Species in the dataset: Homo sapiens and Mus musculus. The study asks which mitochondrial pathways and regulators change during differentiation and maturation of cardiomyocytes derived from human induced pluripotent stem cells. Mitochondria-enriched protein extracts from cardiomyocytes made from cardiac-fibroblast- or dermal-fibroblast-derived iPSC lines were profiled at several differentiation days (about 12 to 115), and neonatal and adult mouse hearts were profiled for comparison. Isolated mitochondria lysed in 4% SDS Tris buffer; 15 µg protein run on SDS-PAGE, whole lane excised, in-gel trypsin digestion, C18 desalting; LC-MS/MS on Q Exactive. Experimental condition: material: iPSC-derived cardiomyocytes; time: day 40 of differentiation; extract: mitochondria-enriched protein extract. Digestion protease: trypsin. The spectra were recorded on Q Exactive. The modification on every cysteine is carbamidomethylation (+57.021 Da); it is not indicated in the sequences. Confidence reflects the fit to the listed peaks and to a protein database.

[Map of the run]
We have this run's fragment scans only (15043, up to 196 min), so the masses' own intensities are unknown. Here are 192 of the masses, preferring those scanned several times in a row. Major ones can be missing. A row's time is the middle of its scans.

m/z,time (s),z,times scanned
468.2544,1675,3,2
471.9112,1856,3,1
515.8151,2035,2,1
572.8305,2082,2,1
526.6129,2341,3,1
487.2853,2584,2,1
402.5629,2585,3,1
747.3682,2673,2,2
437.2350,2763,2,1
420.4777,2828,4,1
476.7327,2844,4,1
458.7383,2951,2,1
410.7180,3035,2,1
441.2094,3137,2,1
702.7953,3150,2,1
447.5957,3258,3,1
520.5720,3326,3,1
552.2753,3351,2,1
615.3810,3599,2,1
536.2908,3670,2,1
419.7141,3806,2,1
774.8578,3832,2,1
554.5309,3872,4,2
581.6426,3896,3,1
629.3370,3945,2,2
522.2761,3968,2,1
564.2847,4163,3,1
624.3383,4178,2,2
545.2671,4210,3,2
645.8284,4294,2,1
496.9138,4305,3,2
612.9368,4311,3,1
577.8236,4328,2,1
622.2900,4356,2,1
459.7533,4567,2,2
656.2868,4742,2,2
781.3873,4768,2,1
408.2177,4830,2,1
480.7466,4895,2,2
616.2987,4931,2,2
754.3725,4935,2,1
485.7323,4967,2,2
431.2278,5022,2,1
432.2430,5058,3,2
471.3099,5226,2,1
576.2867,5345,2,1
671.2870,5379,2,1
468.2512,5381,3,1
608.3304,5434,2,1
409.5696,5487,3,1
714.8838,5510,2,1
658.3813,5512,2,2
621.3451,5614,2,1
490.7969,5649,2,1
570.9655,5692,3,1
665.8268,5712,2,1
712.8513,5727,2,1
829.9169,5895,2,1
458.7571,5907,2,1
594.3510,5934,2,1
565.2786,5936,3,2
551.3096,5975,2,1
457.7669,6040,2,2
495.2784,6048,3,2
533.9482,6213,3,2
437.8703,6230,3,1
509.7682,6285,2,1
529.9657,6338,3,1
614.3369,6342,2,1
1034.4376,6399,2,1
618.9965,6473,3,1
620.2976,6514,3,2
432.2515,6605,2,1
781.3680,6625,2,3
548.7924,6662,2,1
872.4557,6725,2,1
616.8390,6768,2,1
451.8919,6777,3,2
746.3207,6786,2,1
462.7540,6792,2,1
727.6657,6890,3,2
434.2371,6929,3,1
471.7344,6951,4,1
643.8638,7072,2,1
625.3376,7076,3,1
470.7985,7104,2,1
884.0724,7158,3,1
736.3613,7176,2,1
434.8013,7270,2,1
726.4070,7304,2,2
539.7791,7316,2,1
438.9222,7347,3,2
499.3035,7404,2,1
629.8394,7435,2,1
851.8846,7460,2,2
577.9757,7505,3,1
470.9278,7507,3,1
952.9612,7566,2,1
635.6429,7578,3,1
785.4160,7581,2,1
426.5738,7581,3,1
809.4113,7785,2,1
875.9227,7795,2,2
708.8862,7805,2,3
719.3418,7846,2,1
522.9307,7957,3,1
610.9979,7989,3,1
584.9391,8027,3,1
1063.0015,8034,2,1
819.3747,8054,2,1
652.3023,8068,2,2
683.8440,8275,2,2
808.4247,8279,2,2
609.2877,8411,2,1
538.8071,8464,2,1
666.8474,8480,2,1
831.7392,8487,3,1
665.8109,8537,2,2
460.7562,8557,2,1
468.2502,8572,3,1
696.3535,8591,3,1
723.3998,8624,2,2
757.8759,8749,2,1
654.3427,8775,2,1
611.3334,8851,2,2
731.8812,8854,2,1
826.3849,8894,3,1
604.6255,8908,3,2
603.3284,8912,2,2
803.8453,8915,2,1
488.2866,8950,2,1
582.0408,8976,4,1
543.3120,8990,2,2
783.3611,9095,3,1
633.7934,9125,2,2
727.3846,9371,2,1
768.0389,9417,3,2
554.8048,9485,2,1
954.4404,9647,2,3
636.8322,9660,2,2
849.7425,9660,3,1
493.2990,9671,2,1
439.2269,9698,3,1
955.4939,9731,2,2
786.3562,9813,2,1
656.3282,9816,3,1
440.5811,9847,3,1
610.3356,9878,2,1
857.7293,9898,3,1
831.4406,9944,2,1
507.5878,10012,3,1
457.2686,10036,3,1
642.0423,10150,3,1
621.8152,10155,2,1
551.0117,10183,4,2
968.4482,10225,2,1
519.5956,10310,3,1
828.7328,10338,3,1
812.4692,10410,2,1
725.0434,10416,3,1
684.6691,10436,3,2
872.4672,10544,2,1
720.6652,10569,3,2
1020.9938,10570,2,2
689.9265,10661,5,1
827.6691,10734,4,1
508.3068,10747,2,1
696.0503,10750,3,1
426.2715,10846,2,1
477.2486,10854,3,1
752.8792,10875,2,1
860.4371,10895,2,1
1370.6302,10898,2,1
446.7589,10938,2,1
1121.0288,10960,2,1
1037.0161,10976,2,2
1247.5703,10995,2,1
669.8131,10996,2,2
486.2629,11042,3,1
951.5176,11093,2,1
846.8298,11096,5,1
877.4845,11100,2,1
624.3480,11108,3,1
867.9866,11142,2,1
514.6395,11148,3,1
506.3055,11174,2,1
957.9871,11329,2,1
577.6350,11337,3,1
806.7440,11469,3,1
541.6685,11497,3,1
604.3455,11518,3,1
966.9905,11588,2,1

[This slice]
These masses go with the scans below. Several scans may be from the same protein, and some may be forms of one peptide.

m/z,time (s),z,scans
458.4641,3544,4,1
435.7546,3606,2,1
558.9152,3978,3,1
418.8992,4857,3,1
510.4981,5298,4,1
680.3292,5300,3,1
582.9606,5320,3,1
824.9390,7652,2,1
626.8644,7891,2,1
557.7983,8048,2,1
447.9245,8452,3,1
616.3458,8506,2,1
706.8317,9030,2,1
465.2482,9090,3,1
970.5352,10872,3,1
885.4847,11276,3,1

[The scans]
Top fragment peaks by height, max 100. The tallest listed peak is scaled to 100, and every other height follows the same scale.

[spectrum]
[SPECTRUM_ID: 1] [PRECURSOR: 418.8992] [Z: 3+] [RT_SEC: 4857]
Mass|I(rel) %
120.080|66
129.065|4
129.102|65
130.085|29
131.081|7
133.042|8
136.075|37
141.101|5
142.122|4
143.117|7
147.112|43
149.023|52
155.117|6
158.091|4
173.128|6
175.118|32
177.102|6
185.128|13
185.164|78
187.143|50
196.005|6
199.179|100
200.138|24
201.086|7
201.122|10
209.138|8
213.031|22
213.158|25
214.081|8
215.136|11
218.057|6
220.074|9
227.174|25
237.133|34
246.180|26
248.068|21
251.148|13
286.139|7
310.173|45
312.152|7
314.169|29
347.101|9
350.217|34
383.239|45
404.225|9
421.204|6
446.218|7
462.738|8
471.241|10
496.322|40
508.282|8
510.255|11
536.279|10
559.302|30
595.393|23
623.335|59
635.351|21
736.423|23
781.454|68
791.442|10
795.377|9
Assignments:
- y1 +K, 147.112
- y2 +V, 246.180
- y3 +H, 383.239
- y4 +I, 496.322
- y5 +V, 595.393
- y7 +GE, 781.454
- y8++ +C, 471.241
- b2 +IL, 227.174
- y1-H2O, 129.102
- y1-NH3, 130.085
- a2, 199.179
- internal GEV, 286.139
- internal CGE, 347.101
- internal VIH, 350.217
- C(cam) immonium, 133.042
Proposed peptide: ILSCGEVIHVK, confident, 99%
From: Inorganic pyrophosphatase 2, mitochondrial (PPA2, Q9H2U2)

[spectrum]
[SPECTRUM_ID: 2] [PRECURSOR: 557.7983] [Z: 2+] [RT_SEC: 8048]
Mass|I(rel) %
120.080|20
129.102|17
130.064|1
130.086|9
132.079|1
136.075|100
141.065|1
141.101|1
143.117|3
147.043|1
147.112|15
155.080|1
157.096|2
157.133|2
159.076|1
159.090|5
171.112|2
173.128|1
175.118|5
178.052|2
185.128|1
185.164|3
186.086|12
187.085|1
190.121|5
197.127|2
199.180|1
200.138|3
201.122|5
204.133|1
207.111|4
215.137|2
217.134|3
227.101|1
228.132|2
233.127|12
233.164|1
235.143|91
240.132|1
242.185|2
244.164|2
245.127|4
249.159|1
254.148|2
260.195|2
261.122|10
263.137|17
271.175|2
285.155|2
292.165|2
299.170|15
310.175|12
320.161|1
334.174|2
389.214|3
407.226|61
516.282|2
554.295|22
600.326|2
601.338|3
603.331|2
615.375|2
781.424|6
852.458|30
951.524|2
Assignments:
- y1 +K, 147.112
- y2 +Y, 310.175
- y3 +P, 407.226
- y4 +F, 554.295
- y6 +NI, 781.424
- y7 +A, 852.458
- y8 +V, 951.524
- b2 +YV, 263.137
- b3 +A, 334.174
- y1-H2O, 129.102
- y1-NH3, 130.086
- y2-H2O, 292.165
- y3-H2O, 389.214
- b2-H2O, 245.127
- a2, 235.143
- internal VA-CO, 143.117
- internal VA, 171.112
- internal AN, 186.086
- internal NI-CO, 200.138
- internal NI, 228.132
- internal PY-CO, 233.127
- internal PY, 261.122
- internal VAN, 285.155
- internal ANI, 299.170
- F immonium, 120.080
- Y immonium, 136.075
Proposed peptide: YVANIFPYK, fairly confident, 85% / YVANLFPYK, doubtful, 15%
From: Inorganic pyrophosphatase 2, mitochondrial (PPA2, Q9H2U2) (or a close relative)

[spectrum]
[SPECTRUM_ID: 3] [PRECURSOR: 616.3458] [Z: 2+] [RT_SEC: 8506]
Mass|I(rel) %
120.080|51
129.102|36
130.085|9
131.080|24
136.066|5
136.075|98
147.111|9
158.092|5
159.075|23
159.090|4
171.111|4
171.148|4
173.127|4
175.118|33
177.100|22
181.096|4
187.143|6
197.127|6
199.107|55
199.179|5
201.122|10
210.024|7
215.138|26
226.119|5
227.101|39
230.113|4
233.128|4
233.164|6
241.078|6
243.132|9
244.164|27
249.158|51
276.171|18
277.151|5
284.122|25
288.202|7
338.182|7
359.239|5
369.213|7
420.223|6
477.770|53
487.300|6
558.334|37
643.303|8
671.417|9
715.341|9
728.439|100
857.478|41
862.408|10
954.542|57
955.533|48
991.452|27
Assignments: -
Proposed peptide: no peptide assigned

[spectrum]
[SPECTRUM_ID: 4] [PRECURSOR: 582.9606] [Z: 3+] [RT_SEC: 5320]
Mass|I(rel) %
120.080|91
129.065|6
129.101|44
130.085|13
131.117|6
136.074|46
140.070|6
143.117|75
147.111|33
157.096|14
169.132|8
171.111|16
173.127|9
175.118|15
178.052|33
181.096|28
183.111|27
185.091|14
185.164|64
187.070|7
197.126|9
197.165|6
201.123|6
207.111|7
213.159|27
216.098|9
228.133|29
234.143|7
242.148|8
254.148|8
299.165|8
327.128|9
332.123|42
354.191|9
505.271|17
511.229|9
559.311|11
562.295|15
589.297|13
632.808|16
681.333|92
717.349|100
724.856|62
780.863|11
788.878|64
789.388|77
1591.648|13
Assignments:
- y1 +R, 175.118
- y10++, 589.297
- y11++ +S, 632.808
- y12++ +P, 681.333
- y13++ +S, 724.856
- y15++ +GA, 788.878
- b2 +GL, 171.111
- b3 +G, 228.133
- b4 +A, 299.165
- a2, 143.117
- internal GAS, 216.098
- internal LGA, 242.148
- F immonium, 120.080
Proposed peptide: GLGASPSSCGFQVARPR, fairly confident, 90%
From: Synaptopodin 2-like protein (SYNPO2L, Q9H987)

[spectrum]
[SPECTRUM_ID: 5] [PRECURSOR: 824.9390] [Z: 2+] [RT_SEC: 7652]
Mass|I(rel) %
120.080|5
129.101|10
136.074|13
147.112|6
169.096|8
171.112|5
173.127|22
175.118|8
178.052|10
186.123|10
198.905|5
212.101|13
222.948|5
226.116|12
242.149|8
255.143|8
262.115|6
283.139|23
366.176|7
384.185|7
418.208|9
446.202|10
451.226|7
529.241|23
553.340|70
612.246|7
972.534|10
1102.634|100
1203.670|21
Assignments:
- y1 +R, 175.118
- y5, 553.340
- y11, 1102.634
- y12 +T, 1203.670
- b3 +GGP, 212.101
- b4 +A, 283.139
- b5 +Y, 446.202
- b6-H2O, 529.241
- a4, 255.143
- a5, 418.208
- internal PA, 169.096
- internal PQ, 226.116
- internal PAGPQ, 451.226
- Y immonium, 136.074
Proposed peptide: GGPAYTPAGPQVPPLAR, fairly confident, 90%
From: LIM domain-binding protein 3 (LDB3, O75112)

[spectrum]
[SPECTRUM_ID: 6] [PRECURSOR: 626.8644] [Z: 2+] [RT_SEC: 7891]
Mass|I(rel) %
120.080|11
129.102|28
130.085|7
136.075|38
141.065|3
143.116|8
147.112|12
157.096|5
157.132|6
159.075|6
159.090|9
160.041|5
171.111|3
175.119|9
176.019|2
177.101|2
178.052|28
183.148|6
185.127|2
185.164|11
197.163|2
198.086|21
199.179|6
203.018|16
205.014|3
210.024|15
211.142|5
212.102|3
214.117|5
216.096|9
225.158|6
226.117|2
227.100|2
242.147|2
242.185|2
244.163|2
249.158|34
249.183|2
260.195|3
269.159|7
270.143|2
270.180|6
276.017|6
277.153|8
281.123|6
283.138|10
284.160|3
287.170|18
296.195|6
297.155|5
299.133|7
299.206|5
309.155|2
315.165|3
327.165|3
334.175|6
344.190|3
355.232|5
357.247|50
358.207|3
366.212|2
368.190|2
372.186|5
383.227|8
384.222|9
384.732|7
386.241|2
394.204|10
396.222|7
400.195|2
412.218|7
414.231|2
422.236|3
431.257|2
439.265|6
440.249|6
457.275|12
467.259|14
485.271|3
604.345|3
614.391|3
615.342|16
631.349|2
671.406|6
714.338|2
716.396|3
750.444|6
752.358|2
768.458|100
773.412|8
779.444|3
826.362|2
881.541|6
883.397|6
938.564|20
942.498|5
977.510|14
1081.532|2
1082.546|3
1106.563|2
Assignments:
- y1 +K, 147.112
- y2 +I, 260.195
- y3 +P, 357.247
- y6 +GSL, 614.391
- y7 +G, 671.406
- y8 +P, 768.458
- y8++, 384.732
- y9 +L, 881.541
- y10 +G, 938.564
- b2 +AS, 159.075
- b3 +G, 216.096
- b4 +V, 315.165
- b5 +G, 372.186
- b6 +L, 485.271
- y1-H2O, 129.102
- y1-NH3, 130.085
- y2-H2O, 242.185
- y8-H2O, 750.444
- b2-H2O, 141.065
- b3-H2O, 198.086
- b4-H2O, 297.155
- b6-H2O, 467.259
- a4, 287.170
- a5, 344.190
- a6, 457.275
- internal PGG, 212.102
- internal GVG, 214.117
- internal VGL, 270.180
- internal PGGS, 299.133
- internal PGGSL, 412.218
Proposed peptide: ASGVGLPGGSLPIK, confident, 99%
From: LIM domain-binding protein 3 (LDB3, O75112)

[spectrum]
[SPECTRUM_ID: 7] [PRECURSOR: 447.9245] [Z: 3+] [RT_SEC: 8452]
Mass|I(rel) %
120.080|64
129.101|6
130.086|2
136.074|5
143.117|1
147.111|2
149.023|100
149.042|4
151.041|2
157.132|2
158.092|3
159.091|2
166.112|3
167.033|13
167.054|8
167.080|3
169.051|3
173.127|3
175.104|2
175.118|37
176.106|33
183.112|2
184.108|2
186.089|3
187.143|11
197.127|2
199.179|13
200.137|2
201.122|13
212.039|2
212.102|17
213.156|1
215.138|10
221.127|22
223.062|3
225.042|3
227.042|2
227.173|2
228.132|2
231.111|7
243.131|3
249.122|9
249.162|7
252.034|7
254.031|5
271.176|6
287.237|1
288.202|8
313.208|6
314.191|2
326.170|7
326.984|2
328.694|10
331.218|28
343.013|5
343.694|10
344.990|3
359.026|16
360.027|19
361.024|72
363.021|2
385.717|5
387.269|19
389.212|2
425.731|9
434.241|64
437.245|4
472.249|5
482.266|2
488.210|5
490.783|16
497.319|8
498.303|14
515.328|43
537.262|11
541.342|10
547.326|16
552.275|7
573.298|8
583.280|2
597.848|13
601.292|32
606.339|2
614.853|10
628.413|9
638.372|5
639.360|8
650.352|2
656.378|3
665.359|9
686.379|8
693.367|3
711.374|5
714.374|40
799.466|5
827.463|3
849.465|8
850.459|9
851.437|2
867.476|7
Assignments:
- y1 +R, 175.118
- y2 +R, 331.218
- y2++, 166.112
- y5 +PLD, 656.378
- y5++, 328.694
- y6++ +N, 385.717
- y7 +P, 867.476
- y7++, 434.241
- y8++ +I, 490.783
- y9++ +I, 547.326
- y10++ +T, 597.848
- b2 +FT, 249.122
- b6, 686.379
- y1-NH3, 158.092
- y2-H2O, 313.208
- y2-NH3, 314.191
- y5-H2O, 638.372
- y5-NH3, 639.360
- y7-H2O, 849.465
- y7-NH3++, 425.731
- y8-NH3++, 482.266
- b2-H2O, 231.111
- a2, 221.127
- internal PLD, 326.170
- internal PNPLD, 537.262
- internal PNPLDR, 693.367
- F immonium, 120.080
Proposed peptide: FTIIPNPLDRR, confident, 99%
From: Sarcoplasmic reticulum histidine-rich calcium-binding protein (HRC, P23327)

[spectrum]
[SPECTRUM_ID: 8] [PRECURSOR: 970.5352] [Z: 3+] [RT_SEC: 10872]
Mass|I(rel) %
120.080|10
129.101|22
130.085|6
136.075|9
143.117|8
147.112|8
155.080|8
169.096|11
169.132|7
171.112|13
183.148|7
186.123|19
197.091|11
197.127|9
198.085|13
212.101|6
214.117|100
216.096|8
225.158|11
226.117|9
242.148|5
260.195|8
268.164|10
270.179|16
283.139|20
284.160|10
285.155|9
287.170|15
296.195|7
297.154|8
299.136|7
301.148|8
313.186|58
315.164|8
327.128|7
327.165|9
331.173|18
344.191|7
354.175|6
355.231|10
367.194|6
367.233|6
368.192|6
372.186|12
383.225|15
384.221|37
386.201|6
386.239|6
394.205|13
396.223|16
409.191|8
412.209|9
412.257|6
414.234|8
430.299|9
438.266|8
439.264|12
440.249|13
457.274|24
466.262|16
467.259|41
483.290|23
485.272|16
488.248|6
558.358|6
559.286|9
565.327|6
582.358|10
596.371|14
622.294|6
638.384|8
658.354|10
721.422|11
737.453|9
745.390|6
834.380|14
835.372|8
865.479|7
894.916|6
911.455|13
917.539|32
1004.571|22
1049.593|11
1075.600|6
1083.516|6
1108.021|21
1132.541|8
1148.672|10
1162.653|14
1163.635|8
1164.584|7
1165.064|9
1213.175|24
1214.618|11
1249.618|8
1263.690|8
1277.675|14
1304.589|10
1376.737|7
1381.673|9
Relative to scan 6, the neutral mass is about 1656.87 Da heavier. Shared peaks include scan 6's b3, b4, b5, b6, y1 and y2. Moved by the same mass, divided by the ion's charge: that scan's y8++ to 1213.175 (y24++ here).
Assignments:
- y1 +K, 147.112
- y2 +I, 260.195
- y4 +AV, 430.299
- y5 +Q, 558.358
- y6 +Y, 721.422
- y8 +PV, 917.539
- y9 +S, 1004.571
- y10 +A, 1075.600
- y11 +S, 1162.653
- y12 +D, 1277.675
- y13 +V, 1376.737
- y24++, 1213.175
- b3 +ASG, 216.096
- b4 +V, 315.164
- b5 +G, 372.186
- b6 +L, 485.272
- y1-H2O, 129.101
- y1-NH3, 130.085
- b3-H2O, 198.085
- b4-H2O, 297.154
- b5-H2O, 354.175
- b6-H2O, 467.259
- b19-H2O++, 865.479
- a4, 287.170
- a5, 344.191
- a6, 457.274
- internal PGG, 212.101
- internal GVG, 214.117
- internal GLP, 268.164
- internal VGL, 270.179
- internal SPV, 284.160
- internal SGVG, 301.148
- internal VGLP, 367.233
- internal PVYQ, 488.248
- internal PVYQA, 559.286
- internal PIKDLA, 638.384
- internal PVYQAV, 658.354
- Y immonium, 136.075
Proposed peptide: ASGVGLPGGSLPIKDLAVDSASPVYQAVIK, confident, 99%
From: LIM domain-binding protein 3 (LDB3, O75112)

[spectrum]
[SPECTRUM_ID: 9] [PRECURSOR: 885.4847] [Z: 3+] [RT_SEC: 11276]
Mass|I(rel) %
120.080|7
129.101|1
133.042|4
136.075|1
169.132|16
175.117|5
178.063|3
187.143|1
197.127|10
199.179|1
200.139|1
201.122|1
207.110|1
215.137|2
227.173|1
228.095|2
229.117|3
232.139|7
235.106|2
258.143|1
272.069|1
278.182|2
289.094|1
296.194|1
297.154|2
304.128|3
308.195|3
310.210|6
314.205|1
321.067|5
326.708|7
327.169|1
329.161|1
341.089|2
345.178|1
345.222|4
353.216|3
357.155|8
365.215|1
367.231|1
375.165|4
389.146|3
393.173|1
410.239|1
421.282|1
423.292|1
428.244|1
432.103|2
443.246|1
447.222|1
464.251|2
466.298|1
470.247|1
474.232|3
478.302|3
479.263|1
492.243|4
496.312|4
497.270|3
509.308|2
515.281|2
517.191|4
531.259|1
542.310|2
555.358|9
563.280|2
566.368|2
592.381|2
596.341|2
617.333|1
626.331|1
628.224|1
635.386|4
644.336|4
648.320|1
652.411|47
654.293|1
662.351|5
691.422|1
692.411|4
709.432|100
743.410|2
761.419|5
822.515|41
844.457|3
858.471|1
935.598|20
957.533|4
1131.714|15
Assignments:
- y1 +R, 175.117
- y2 +G, 232.139
- y3 +L, 345.222
- y5 +PL, 555.358
- y5++, 278.182
- y6 +P, 652.411
- y6++, 326.708
- y7 +G, 709.432
- y8 +L, 822.515
- y9 +L, 935.598
- y11 +PV, 1131.714
- y11++, 566.368
- b2 +FS, 235.106
- b4 +SA, 393.173
- b5 +V, 492.243
- b7 +GL, 662.351
- b8 +V, 761.419
- y6-NH3, 635.386
- y7-NH3, 692.411
- b3-H2O, 304.128
- b4-H2O, 375.165
- b5-H2O, 474.232
- b6-H2O, 531.259
- b7-H2O, 644.336
- b8-H2O, 743.410
- b9-H2O, 844.457
- b10-H2O, 957.533
- a2, 207.110
- a5, 464.251
- internal PV-CO, 169.132
- internal TI-CO, 187.143
- internal PV, 197.127
- internal LL-CO, 199.179
- internal VT, 201.122
- internal TI, 215.137
- internal LL, 227.173
- internal VE, 229.117
- internal SAV, 258.143
- internal LVT-H2O, 296.194
- internal PPL, 308.195
- internal PVL, 310.210
- internal LVT, 314.205
- internal CC, 321.067
- internal CPV, 357.155
- internal LGPP, 365.215
- internal VEC, 389.146
- internal PVLL, 423.292
- internal TIVE, 443.246
- internal PPLLG, 478.302
- internal CCPV, 517.191
- F immonium, 120.080
- C(cam) immonium, 133.042
Proposed peptide: FSSAVGLVTIVECCPVLLGPPLLGR, confident, 99%
From: Monocarboxylate transporter 1 (SLC16A1, P53985)

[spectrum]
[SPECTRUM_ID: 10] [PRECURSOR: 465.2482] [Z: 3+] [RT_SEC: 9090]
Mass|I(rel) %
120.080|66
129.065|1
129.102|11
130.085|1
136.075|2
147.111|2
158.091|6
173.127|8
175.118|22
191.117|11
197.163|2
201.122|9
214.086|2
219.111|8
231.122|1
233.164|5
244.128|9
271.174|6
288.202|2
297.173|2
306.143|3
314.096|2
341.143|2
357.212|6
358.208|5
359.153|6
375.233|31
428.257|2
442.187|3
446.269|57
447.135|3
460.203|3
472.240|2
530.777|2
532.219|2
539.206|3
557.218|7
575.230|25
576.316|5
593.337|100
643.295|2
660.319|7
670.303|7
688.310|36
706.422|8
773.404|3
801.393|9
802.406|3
Assignments:
- y1 +K, 147.111
- y5, 593.337
- y5++, 297.173
- y6 +L, 706.422
- b6, 688.310
- b7 +L, 801.393
- y1-H2O, 129.102
- y1-NH3, 130.085
- y3-H2O, 357.212
- b6-H2O, 670.303
- internal GA, 129.065
- internal AF-CO, 191.117
- internal AF, 219.111
- F immonium, 120.080
Proposed peptide: KHGAFM(ox)LAFDLK, doubtful, 20% / ELTADTGLYLAAR, doubtful, 5%
From: Alpha-1-acid glycoprotein 1 (Orm1, Q60590, Mus musculus), if the peptide is right

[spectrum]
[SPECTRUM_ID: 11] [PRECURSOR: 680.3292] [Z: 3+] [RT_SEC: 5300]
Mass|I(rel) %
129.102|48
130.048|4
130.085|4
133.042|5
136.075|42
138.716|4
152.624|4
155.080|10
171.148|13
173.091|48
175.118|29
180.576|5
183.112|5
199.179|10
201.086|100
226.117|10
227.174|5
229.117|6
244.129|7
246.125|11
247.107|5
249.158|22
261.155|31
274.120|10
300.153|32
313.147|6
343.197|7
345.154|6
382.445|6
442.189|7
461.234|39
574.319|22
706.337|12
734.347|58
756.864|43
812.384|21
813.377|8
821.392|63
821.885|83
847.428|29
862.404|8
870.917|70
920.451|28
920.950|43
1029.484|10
Assignments:
- y2 +NK, 261.155
- y4 +AE, 461.234
- y5 +I, 574.319
- y6 +C, 734.347
- y7 +I, 847.428
- b3 +KVD, 343.197
- b9, 1029.484
- y1-H2O, 129.102
- y1-NH3, 130.085
- y2-NH3, 244.129
- b7-NH3, 812.384
- C(cam) immonium, 133.042
- Y immonium, 136.075
Proposed peptide: KVDKNDEAEYICIAENK, fairly confident, 90%
From: Neural cell adhesion molecule 1 (NCAM1, P13591)

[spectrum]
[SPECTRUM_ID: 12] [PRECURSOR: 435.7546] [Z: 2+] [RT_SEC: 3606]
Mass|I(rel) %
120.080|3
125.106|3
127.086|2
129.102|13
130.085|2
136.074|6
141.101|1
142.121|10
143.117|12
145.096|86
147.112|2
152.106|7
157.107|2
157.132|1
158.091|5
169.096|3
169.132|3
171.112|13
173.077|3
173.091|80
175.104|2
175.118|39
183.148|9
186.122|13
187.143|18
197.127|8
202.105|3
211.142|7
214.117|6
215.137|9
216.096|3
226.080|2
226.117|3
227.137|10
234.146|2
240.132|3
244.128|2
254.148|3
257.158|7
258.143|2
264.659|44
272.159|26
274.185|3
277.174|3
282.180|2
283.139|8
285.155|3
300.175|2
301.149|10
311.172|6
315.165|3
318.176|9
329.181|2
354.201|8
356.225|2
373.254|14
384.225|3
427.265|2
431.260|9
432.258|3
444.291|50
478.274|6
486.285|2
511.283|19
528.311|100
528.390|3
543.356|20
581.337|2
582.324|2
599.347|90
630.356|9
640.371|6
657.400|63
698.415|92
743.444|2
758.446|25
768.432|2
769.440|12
Assignments: -
Proposed peptide: unknown

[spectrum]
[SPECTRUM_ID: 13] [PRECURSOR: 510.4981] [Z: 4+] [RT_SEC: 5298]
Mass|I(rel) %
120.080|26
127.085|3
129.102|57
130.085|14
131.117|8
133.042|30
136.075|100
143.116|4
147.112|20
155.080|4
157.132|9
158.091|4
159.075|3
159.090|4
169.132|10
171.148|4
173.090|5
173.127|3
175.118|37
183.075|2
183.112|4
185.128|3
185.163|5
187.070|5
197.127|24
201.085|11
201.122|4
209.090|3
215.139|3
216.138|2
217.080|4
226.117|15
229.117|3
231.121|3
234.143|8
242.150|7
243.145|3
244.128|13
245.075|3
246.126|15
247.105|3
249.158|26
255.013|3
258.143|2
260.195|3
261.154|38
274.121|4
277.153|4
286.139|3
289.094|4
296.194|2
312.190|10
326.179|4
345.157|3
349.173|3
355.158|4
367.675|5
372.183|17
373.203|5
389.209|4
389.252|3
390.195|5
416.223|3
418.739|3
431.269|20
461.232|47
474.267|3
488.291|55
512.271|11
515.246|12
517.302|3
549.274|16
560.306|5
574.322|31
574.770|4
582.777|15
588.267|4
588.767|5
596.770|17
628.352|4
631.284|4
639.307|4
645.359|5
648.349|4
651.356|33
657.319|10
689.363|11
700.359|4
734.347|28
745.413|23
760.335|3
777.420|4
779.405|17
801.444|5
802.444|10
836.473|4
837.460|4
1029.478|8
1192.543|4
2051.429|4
Same neutral mass as scan 11, at another charge and at about the same time. Shared peaks include that scan's b9, y2, y4, y5 and y6.
Assignments:
- y1 +K, 147.112
- y2 +N, 261.154
- y3 +E, 390.195
- y4 +A, 461.232
- y4++, 231.121
- y5 +I, 574.322
- y6 +C, 734.347
- y6++, 367.675
- b6, 700.359
- b9 +EAE, 1029.478
- b9++, 515.246
- b10 +Y, 1192.543
- b10++, 596.770
- y1-H2O, 129.102
- y1-NH3, 130.085
- y2-H2O, 243.145
- y2-NH3, 244.128
- y3-H2O, 372.183
- b10-NH3++, 588.267
- internal CIA, 345.157
- C(cam) immonium, 133.042
- Y immonium, 136.075
- b10-NH3++ isotope, 588.767
Proposed peptide: KVDKNDEAEYICIAENK, confident, 99%
From: Neural cell adhesion molecule 1 (NCAM1, P13591)

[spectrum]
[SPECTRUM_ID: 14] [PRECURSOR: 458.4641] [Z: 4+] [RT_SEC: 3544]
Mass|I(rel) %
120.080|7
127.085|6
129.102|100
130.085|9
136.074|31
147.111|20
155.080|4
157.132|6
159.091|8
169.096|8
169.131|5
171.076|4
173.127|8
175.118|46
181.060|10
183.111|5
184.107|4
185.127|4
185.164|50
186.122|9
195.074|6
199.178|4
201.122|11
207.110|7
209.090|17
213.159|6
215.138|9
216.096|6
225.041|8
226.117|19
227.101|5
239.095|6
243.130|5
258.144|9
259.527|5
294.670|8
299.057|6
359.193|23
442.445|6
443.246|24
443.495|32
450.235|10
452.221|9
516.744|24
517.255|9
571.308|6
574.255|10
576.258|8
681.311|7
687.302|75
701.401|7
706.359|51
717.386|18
Assignments:
- y1 +R, 175.118
- y4++ +WAR, 294.670
- y5++ +E, 359.193
- y7++ +AD, 452.221
- y8++ +E, 516.744
- y9++ +D, 574.255
- y11++ +PE, 687.302
- b2 +SQ, 216.096
- y4-NH3, 571.308
- W immonium, 159.091
Proposed peptide: SQNKPEDEADEWARR, confident, 99%
From: LIM domain-binding protein 3 (LDB3, O75112)

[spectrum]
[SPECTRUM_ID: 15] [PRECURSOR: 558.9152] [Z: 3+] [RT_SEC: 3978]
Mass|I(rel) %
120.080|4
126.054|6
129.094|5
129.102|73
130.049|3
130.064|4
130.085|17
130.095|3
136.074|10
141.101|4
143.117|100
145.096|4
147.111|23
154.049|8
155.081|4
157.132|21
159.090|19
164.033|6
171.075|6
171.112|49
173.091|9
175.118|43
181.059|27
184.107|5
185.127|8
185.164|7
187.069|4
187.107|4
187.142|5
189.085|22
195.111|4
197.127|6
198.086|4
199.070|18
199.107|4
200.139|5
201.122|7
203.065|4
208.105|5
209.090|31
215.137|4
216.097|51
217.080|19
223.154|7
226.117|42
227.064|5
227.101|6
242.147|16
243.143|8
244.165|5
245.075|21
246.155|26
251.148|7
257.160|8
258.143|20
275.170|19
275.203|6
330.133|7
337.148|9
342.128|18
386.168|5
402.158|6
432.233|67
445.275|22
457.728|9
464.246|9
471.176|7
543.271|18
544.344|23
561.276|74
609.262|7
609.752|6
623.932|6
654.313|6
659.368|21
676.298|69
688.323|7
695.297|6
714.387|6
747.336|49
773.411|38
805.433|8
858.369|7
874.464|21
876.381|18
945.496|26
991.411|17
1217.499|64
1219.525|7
Assignments:
- y1 +R, 175.118
- y2 +A, 246.155
- y3 +W, 432.233
- y4 +E, 561.276
- y5 +D, 676.298
- y6 +A, 747.336
- y7 +E, 876.381
- y8 +D, 991.411
- y10 +PE, 1217.499
- b2 +SQ, 216.097
- y3-NH3++, 208.105
- y4-H2O, 543.271
- y7-H2O, 858.369
- b2-H2O, 198.086
- b2-NH3, 199.070
- internal PED, 342.128
- W immonium, 159.090
Proposed peptide: SQNKPEDEADEWAR, confident, 99%
From: LIM domain-binding protein 3 (LDB3, O75112)
Likely interfering peptide: GIATNDVGIQK/2 at m/z 558.30, with y1 147.111, b2 171.112, b3 242.147, y2 275.170, y4 445.275, y5 544.344, y6 659.368, y7 773.411, y8 874.464, y9 945.496

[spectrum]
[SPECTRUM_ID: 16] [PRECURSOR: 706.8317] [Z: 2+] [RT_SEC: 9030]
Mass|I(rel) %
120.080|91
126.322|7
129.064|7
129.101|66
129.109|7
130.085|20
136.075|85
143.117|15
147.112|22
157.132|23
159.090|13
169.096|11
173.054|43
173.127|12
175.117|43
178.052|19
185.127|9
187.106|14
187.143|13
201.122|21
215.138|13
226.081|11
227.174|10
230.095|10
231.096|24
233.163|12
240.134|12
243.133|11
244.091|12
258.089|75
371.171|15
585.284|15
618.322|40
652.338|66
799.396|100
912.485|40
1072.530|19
Assignments:
- y1 +R, 175.117
- y6, 652.338
- y7 +F, 799.396
- y8 +I, 912.485
- y9 +C, 1072.530
- y10++ +P, 585.284
- b2 +DG, 173.054
- b3 +A, 244.091
- b3-H2O, 226.081
- internal GA, 129.064
- internal AP, 169.096
- internal TV-CO, 173.127
- internal TV, 201.122
- internal PC-CO, 230.095
- internal PC, 258.089
- internal PCI, 371.171
- F immonium, 120.080
- Y immonium, 136.075
Proposed peptide: DGAPCIFGGTVYR, confident, 99%
From: CCN family member 2 (CCN2, P29279)

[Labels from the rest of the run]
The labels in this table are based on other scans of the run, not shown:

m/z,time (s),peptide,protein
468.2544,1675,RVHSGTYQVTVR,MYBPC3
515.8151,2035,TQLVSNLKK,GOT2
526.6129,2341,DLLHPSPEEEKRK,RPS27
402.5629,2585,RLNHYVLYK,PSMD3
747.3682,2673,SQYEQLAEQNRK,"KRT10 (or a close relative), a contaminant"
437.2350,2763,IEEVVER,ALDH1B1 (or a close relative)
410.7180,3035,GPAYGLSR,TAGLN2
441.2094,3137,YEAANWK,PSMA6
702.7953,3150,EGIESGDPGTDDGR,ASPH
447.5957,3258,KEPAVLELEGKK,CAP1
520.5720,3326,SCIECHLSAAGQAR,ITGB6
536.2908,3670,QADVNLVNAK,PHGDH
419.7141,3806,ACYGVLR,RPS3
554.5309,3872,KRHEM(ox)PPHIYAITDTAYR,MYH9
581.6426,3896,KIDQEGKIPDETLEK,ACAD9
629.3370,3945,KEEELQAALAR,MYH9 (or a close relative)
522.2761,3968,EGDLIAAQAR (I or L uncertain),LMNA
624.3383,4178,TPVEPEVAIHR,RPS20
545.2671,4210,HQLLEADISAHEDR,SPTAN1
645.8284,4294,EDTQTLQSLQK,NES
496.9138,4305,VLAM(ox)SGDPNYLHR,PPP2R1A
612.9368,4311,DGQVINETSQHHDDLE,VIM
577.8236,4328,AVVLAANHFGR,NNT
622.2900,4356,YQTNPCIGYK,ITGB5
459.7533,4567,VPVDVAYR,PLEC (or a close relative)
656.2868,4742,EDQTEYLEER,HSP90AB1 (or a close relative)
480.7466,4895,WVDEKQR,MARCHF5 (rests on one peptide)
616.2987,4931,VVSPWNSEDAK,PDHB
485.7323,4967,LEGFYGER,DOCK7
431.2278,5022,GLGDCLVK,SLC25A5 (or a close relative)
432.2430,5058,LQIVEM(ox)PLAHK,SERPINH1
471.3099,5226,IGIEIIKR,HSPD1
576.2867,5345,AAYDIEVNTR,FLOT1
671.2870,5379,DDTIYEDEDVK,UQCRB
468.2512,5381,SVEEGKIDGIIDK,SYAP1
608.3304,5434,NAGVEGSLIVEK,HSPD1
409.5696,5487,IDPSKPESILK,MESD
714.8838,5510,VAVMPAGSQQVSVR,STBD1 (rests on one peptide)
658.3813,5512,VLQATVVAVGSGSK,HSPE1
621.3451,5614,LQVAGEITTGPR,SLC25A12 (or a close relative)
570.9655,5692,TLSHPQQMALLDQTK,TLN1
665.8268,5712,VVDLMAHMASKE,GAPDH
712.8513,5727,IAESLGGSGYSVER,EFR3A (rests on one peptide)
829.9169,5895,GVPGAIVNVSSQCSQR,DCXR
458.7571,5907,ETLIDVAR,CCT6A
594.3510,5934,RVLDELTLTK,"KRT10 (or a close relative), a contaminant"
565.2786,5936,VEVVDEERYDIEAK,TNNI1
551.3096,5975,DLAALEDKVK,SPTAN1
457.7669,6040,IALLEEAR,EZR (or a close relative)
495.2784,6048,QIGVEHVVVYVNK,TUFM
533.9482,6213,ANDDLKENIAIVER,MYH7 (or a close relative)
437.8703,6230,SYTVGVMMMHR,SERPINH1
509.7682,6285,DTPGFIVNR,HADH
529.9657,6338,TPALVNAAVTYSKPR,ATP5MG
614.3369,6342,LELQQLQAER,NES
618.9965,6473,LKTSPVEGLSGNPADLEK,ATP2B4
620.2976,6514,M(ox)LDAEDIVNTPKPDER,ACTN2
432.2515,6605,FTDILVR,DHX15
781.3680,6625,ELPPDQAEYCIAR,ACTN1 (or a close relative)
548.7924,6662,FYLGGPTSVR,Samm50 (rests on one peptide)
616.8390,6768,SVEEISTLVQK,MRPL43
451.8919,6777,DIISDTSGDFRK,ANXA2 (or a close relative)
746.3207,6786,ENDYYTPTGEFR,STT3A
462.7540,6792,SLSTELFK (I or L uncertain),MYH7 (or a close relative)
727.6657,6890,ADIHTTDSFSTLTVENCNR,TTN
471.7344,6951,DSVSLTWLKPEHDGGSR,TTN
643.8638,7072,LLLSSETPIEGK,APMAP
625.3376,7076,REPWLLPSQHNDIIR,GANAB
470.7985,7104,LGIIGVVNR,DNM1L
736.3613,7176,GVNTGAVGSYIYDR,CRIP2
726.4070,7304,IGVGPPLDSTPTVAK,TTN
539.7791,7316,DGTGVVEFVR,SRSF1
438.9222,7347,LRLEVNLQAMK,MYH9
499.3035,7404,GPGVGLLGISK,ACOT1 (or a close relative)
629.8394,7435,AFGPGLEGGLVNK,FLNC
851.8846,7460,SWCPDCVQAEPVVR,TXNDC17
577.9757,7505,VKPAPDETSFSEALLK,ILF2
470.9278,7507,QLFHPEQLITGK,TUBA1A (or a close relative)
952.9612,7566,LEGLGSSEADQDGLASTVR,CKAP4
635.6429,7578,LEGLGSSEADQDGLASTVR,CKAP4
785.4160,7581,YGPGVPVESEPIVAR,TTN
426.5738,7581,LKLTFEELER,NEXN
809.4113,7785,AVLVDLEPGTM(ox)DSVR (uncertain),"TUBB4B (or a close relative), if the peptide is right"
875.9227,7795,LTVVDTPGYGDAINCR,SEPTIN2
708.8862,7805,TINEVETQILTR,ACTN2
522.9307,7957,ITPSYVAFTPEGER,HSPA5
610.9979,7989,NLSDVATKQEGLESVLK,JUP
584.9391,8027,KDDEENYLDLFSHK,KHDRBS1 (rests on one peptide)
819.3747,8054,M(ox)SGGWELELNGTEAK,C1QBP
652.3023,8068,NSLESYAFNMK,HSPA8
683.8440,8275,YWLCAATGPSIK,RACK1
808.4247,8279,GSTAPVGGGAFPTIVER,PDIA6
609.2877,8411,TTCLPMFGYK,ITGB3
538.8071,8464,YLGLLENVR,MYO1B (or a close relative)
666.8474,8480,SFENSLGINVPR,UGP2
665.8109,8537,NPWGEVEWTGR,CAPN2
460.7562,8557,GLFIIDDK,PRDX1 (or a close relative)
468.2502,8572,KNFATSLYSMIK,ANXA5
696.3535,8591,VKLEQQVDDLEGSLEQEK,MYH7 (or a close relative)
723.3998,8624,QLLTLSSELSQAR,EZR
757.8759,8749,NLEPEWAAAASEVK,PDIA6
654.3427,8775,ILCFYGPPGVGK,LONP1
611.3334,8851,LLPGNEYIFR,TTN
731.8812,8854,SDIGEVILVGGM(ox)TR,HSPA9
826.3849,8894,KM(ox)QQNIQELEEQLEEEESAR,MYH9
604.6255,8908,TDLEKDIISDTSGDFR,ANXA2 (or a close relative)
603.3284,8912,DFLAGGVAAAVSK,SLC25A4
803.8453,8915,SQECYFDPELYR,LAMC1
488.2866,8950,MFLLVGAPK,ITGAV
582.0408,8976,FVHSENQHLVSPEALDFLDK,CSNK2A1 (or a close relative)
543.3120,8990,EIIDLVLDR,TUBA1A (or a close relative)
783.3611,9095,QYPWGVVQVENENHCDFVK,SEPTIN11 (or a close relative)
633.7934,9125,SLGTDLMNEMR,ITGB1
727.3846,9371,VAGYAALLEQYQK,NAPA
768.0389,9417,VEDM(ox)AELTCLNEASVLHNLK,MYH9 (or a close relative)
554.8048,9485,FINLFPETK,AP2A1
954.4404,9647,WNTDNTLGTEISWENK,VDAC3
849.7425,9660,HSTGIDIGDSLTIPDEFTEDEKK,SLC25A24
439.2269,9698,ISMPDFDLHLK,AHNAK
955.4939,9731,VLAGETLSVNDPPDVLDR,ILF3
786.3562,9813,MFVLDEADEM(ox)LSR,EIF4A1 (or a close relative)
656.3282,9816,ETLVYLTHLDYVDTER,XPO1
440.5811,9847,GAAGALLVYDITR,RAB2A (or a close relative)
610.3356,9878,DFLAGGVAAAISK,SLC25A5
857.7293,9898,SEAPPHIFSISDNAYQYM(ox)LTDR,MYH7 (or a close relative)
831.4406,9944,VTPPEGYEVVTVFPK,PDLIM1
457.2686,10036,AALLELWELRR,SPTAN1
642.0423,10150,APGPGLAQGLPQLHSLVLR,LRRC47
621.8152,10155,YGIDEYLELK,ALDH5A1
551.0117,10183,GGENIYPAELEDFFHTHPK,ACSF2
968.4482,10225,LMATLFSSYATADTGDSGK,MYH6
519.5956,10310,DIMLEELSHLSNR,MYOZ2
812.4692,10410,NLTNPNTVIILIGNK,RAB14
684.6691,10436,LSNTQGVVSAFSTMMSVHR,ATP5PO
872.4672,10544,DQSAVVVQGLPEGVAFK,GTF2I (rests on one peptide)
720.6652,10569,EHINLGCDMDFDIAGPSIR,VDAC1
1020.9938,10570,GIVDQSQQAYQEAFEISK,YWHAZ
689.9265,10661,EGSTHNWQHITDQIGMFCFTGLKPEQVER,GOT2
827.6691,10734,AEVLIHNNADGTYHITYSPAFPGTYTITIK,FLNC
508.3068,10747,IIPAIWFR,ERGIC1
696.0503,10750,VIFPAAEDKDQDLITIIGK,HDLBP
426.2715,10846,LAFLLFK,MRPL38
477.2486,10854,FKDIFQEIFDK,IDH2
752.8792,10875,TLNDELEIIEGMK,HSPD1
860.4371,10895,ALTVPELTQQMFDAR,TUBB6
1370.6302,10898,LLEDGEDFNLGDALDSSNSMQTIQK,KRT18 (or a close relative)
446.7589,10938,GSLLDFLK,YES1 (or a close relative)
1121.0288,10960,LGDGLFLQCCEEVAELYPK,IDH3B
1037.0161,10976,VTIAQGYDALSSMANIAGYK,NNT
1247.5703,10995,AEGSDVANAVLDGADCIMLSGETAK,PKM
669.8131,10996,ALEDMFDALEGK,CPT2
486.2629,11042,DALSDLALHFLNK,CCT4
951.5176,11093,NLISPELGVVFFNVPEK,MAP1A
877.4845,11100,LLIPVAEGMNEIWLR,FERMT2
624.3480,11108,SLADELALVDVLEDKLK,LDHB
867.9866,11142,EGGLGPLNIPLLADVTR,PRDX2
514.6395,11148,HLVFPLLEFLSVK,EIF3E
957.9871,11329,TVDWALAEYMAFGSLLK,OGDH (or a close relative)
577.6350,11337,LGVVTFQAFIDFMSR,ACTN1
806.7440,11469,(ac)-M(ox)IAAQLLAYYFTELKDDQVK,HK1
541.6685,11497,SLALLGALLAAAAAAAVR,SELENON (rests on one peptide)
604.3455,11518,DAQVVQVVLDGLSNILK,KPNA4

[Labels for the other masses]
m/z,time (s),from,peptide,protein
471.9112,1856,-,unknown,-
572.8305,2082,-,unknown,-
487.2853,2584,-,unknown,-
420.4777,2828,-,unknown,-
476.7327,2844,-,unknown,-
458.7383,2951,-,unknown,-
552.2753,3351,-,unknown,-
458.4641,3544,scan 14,SQNKPEDEADEWARR,LDB3
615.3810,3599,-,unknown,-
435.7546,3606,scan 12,unknown,-
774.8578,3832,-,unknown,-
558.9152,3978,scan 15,SQNKPEDEADEWAR,LDB3
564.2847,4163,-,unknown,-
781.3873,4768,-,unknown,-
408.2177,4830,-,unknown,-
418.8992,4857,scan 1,ILSCGEVIHVK,PPA2
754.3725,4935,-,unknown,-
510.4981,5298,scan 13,KVDKNDEAEYICIAENK,NCAM1
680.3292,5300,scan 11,KVDKNDEAEYICIAENK,NCAM1
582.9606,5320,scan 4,GLGASPSSCGFQVARPR,SYNPO2L
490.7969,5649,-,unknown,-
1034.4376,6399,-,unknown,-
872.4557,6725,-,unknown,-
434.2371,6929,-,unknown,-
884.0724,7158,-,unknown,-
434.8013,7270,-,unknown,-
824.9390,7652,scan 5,GGPAYTPAGPQVPPLAR,LDB3
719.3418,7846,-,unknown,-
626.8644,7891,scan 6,ASGVGLPGGSLPIK,LDB3
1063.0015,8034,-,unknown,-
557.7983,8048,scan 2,YVANIFPYK,PPA2 (or a close relative)
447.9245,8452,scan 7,FTIIPNPLDRR,HRC
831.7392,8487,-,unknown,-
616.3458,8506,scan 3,unknown,-
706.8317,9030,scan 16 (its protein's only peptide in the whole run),DGAPCIFGGTVYR,CCN2 (rests on one peptide)
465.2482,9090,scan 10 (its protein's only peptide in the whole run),KHGAFM(ox)LAFDLK (only a guess),"Orm1, if the peptide is right (rests on one peptide)"
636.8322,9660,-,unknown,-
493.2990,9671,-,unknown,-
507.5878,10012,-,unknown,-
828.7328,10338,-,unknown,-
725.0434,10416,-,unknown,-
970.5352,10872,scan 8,ASGVGLPGGSLPIKDLAVDSASPVYQAVIK,LDB3
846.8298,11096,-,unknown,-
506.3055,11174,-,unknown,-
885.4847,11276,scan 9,FSSAVGLVTIVECCPVLLGPPLLGR,SLC16A1
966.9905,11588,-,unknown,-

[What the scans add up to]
- Scans 1 and 2: 2 peptides of Inorganic pyrophosphatase 2, mitochondrial (PPA2, Q9H2U2). These scans cover residues 128-136 and 177-187 of its 334 residues. 1 of the peptides could also come from a close relative.
- Scans 5, 6, 8, 14 and 15: 5 peptides of LIM domain-binding protein 3 (LDB3, O75112). These scans cover residues 222-266 and 517-533 of its 727 residues.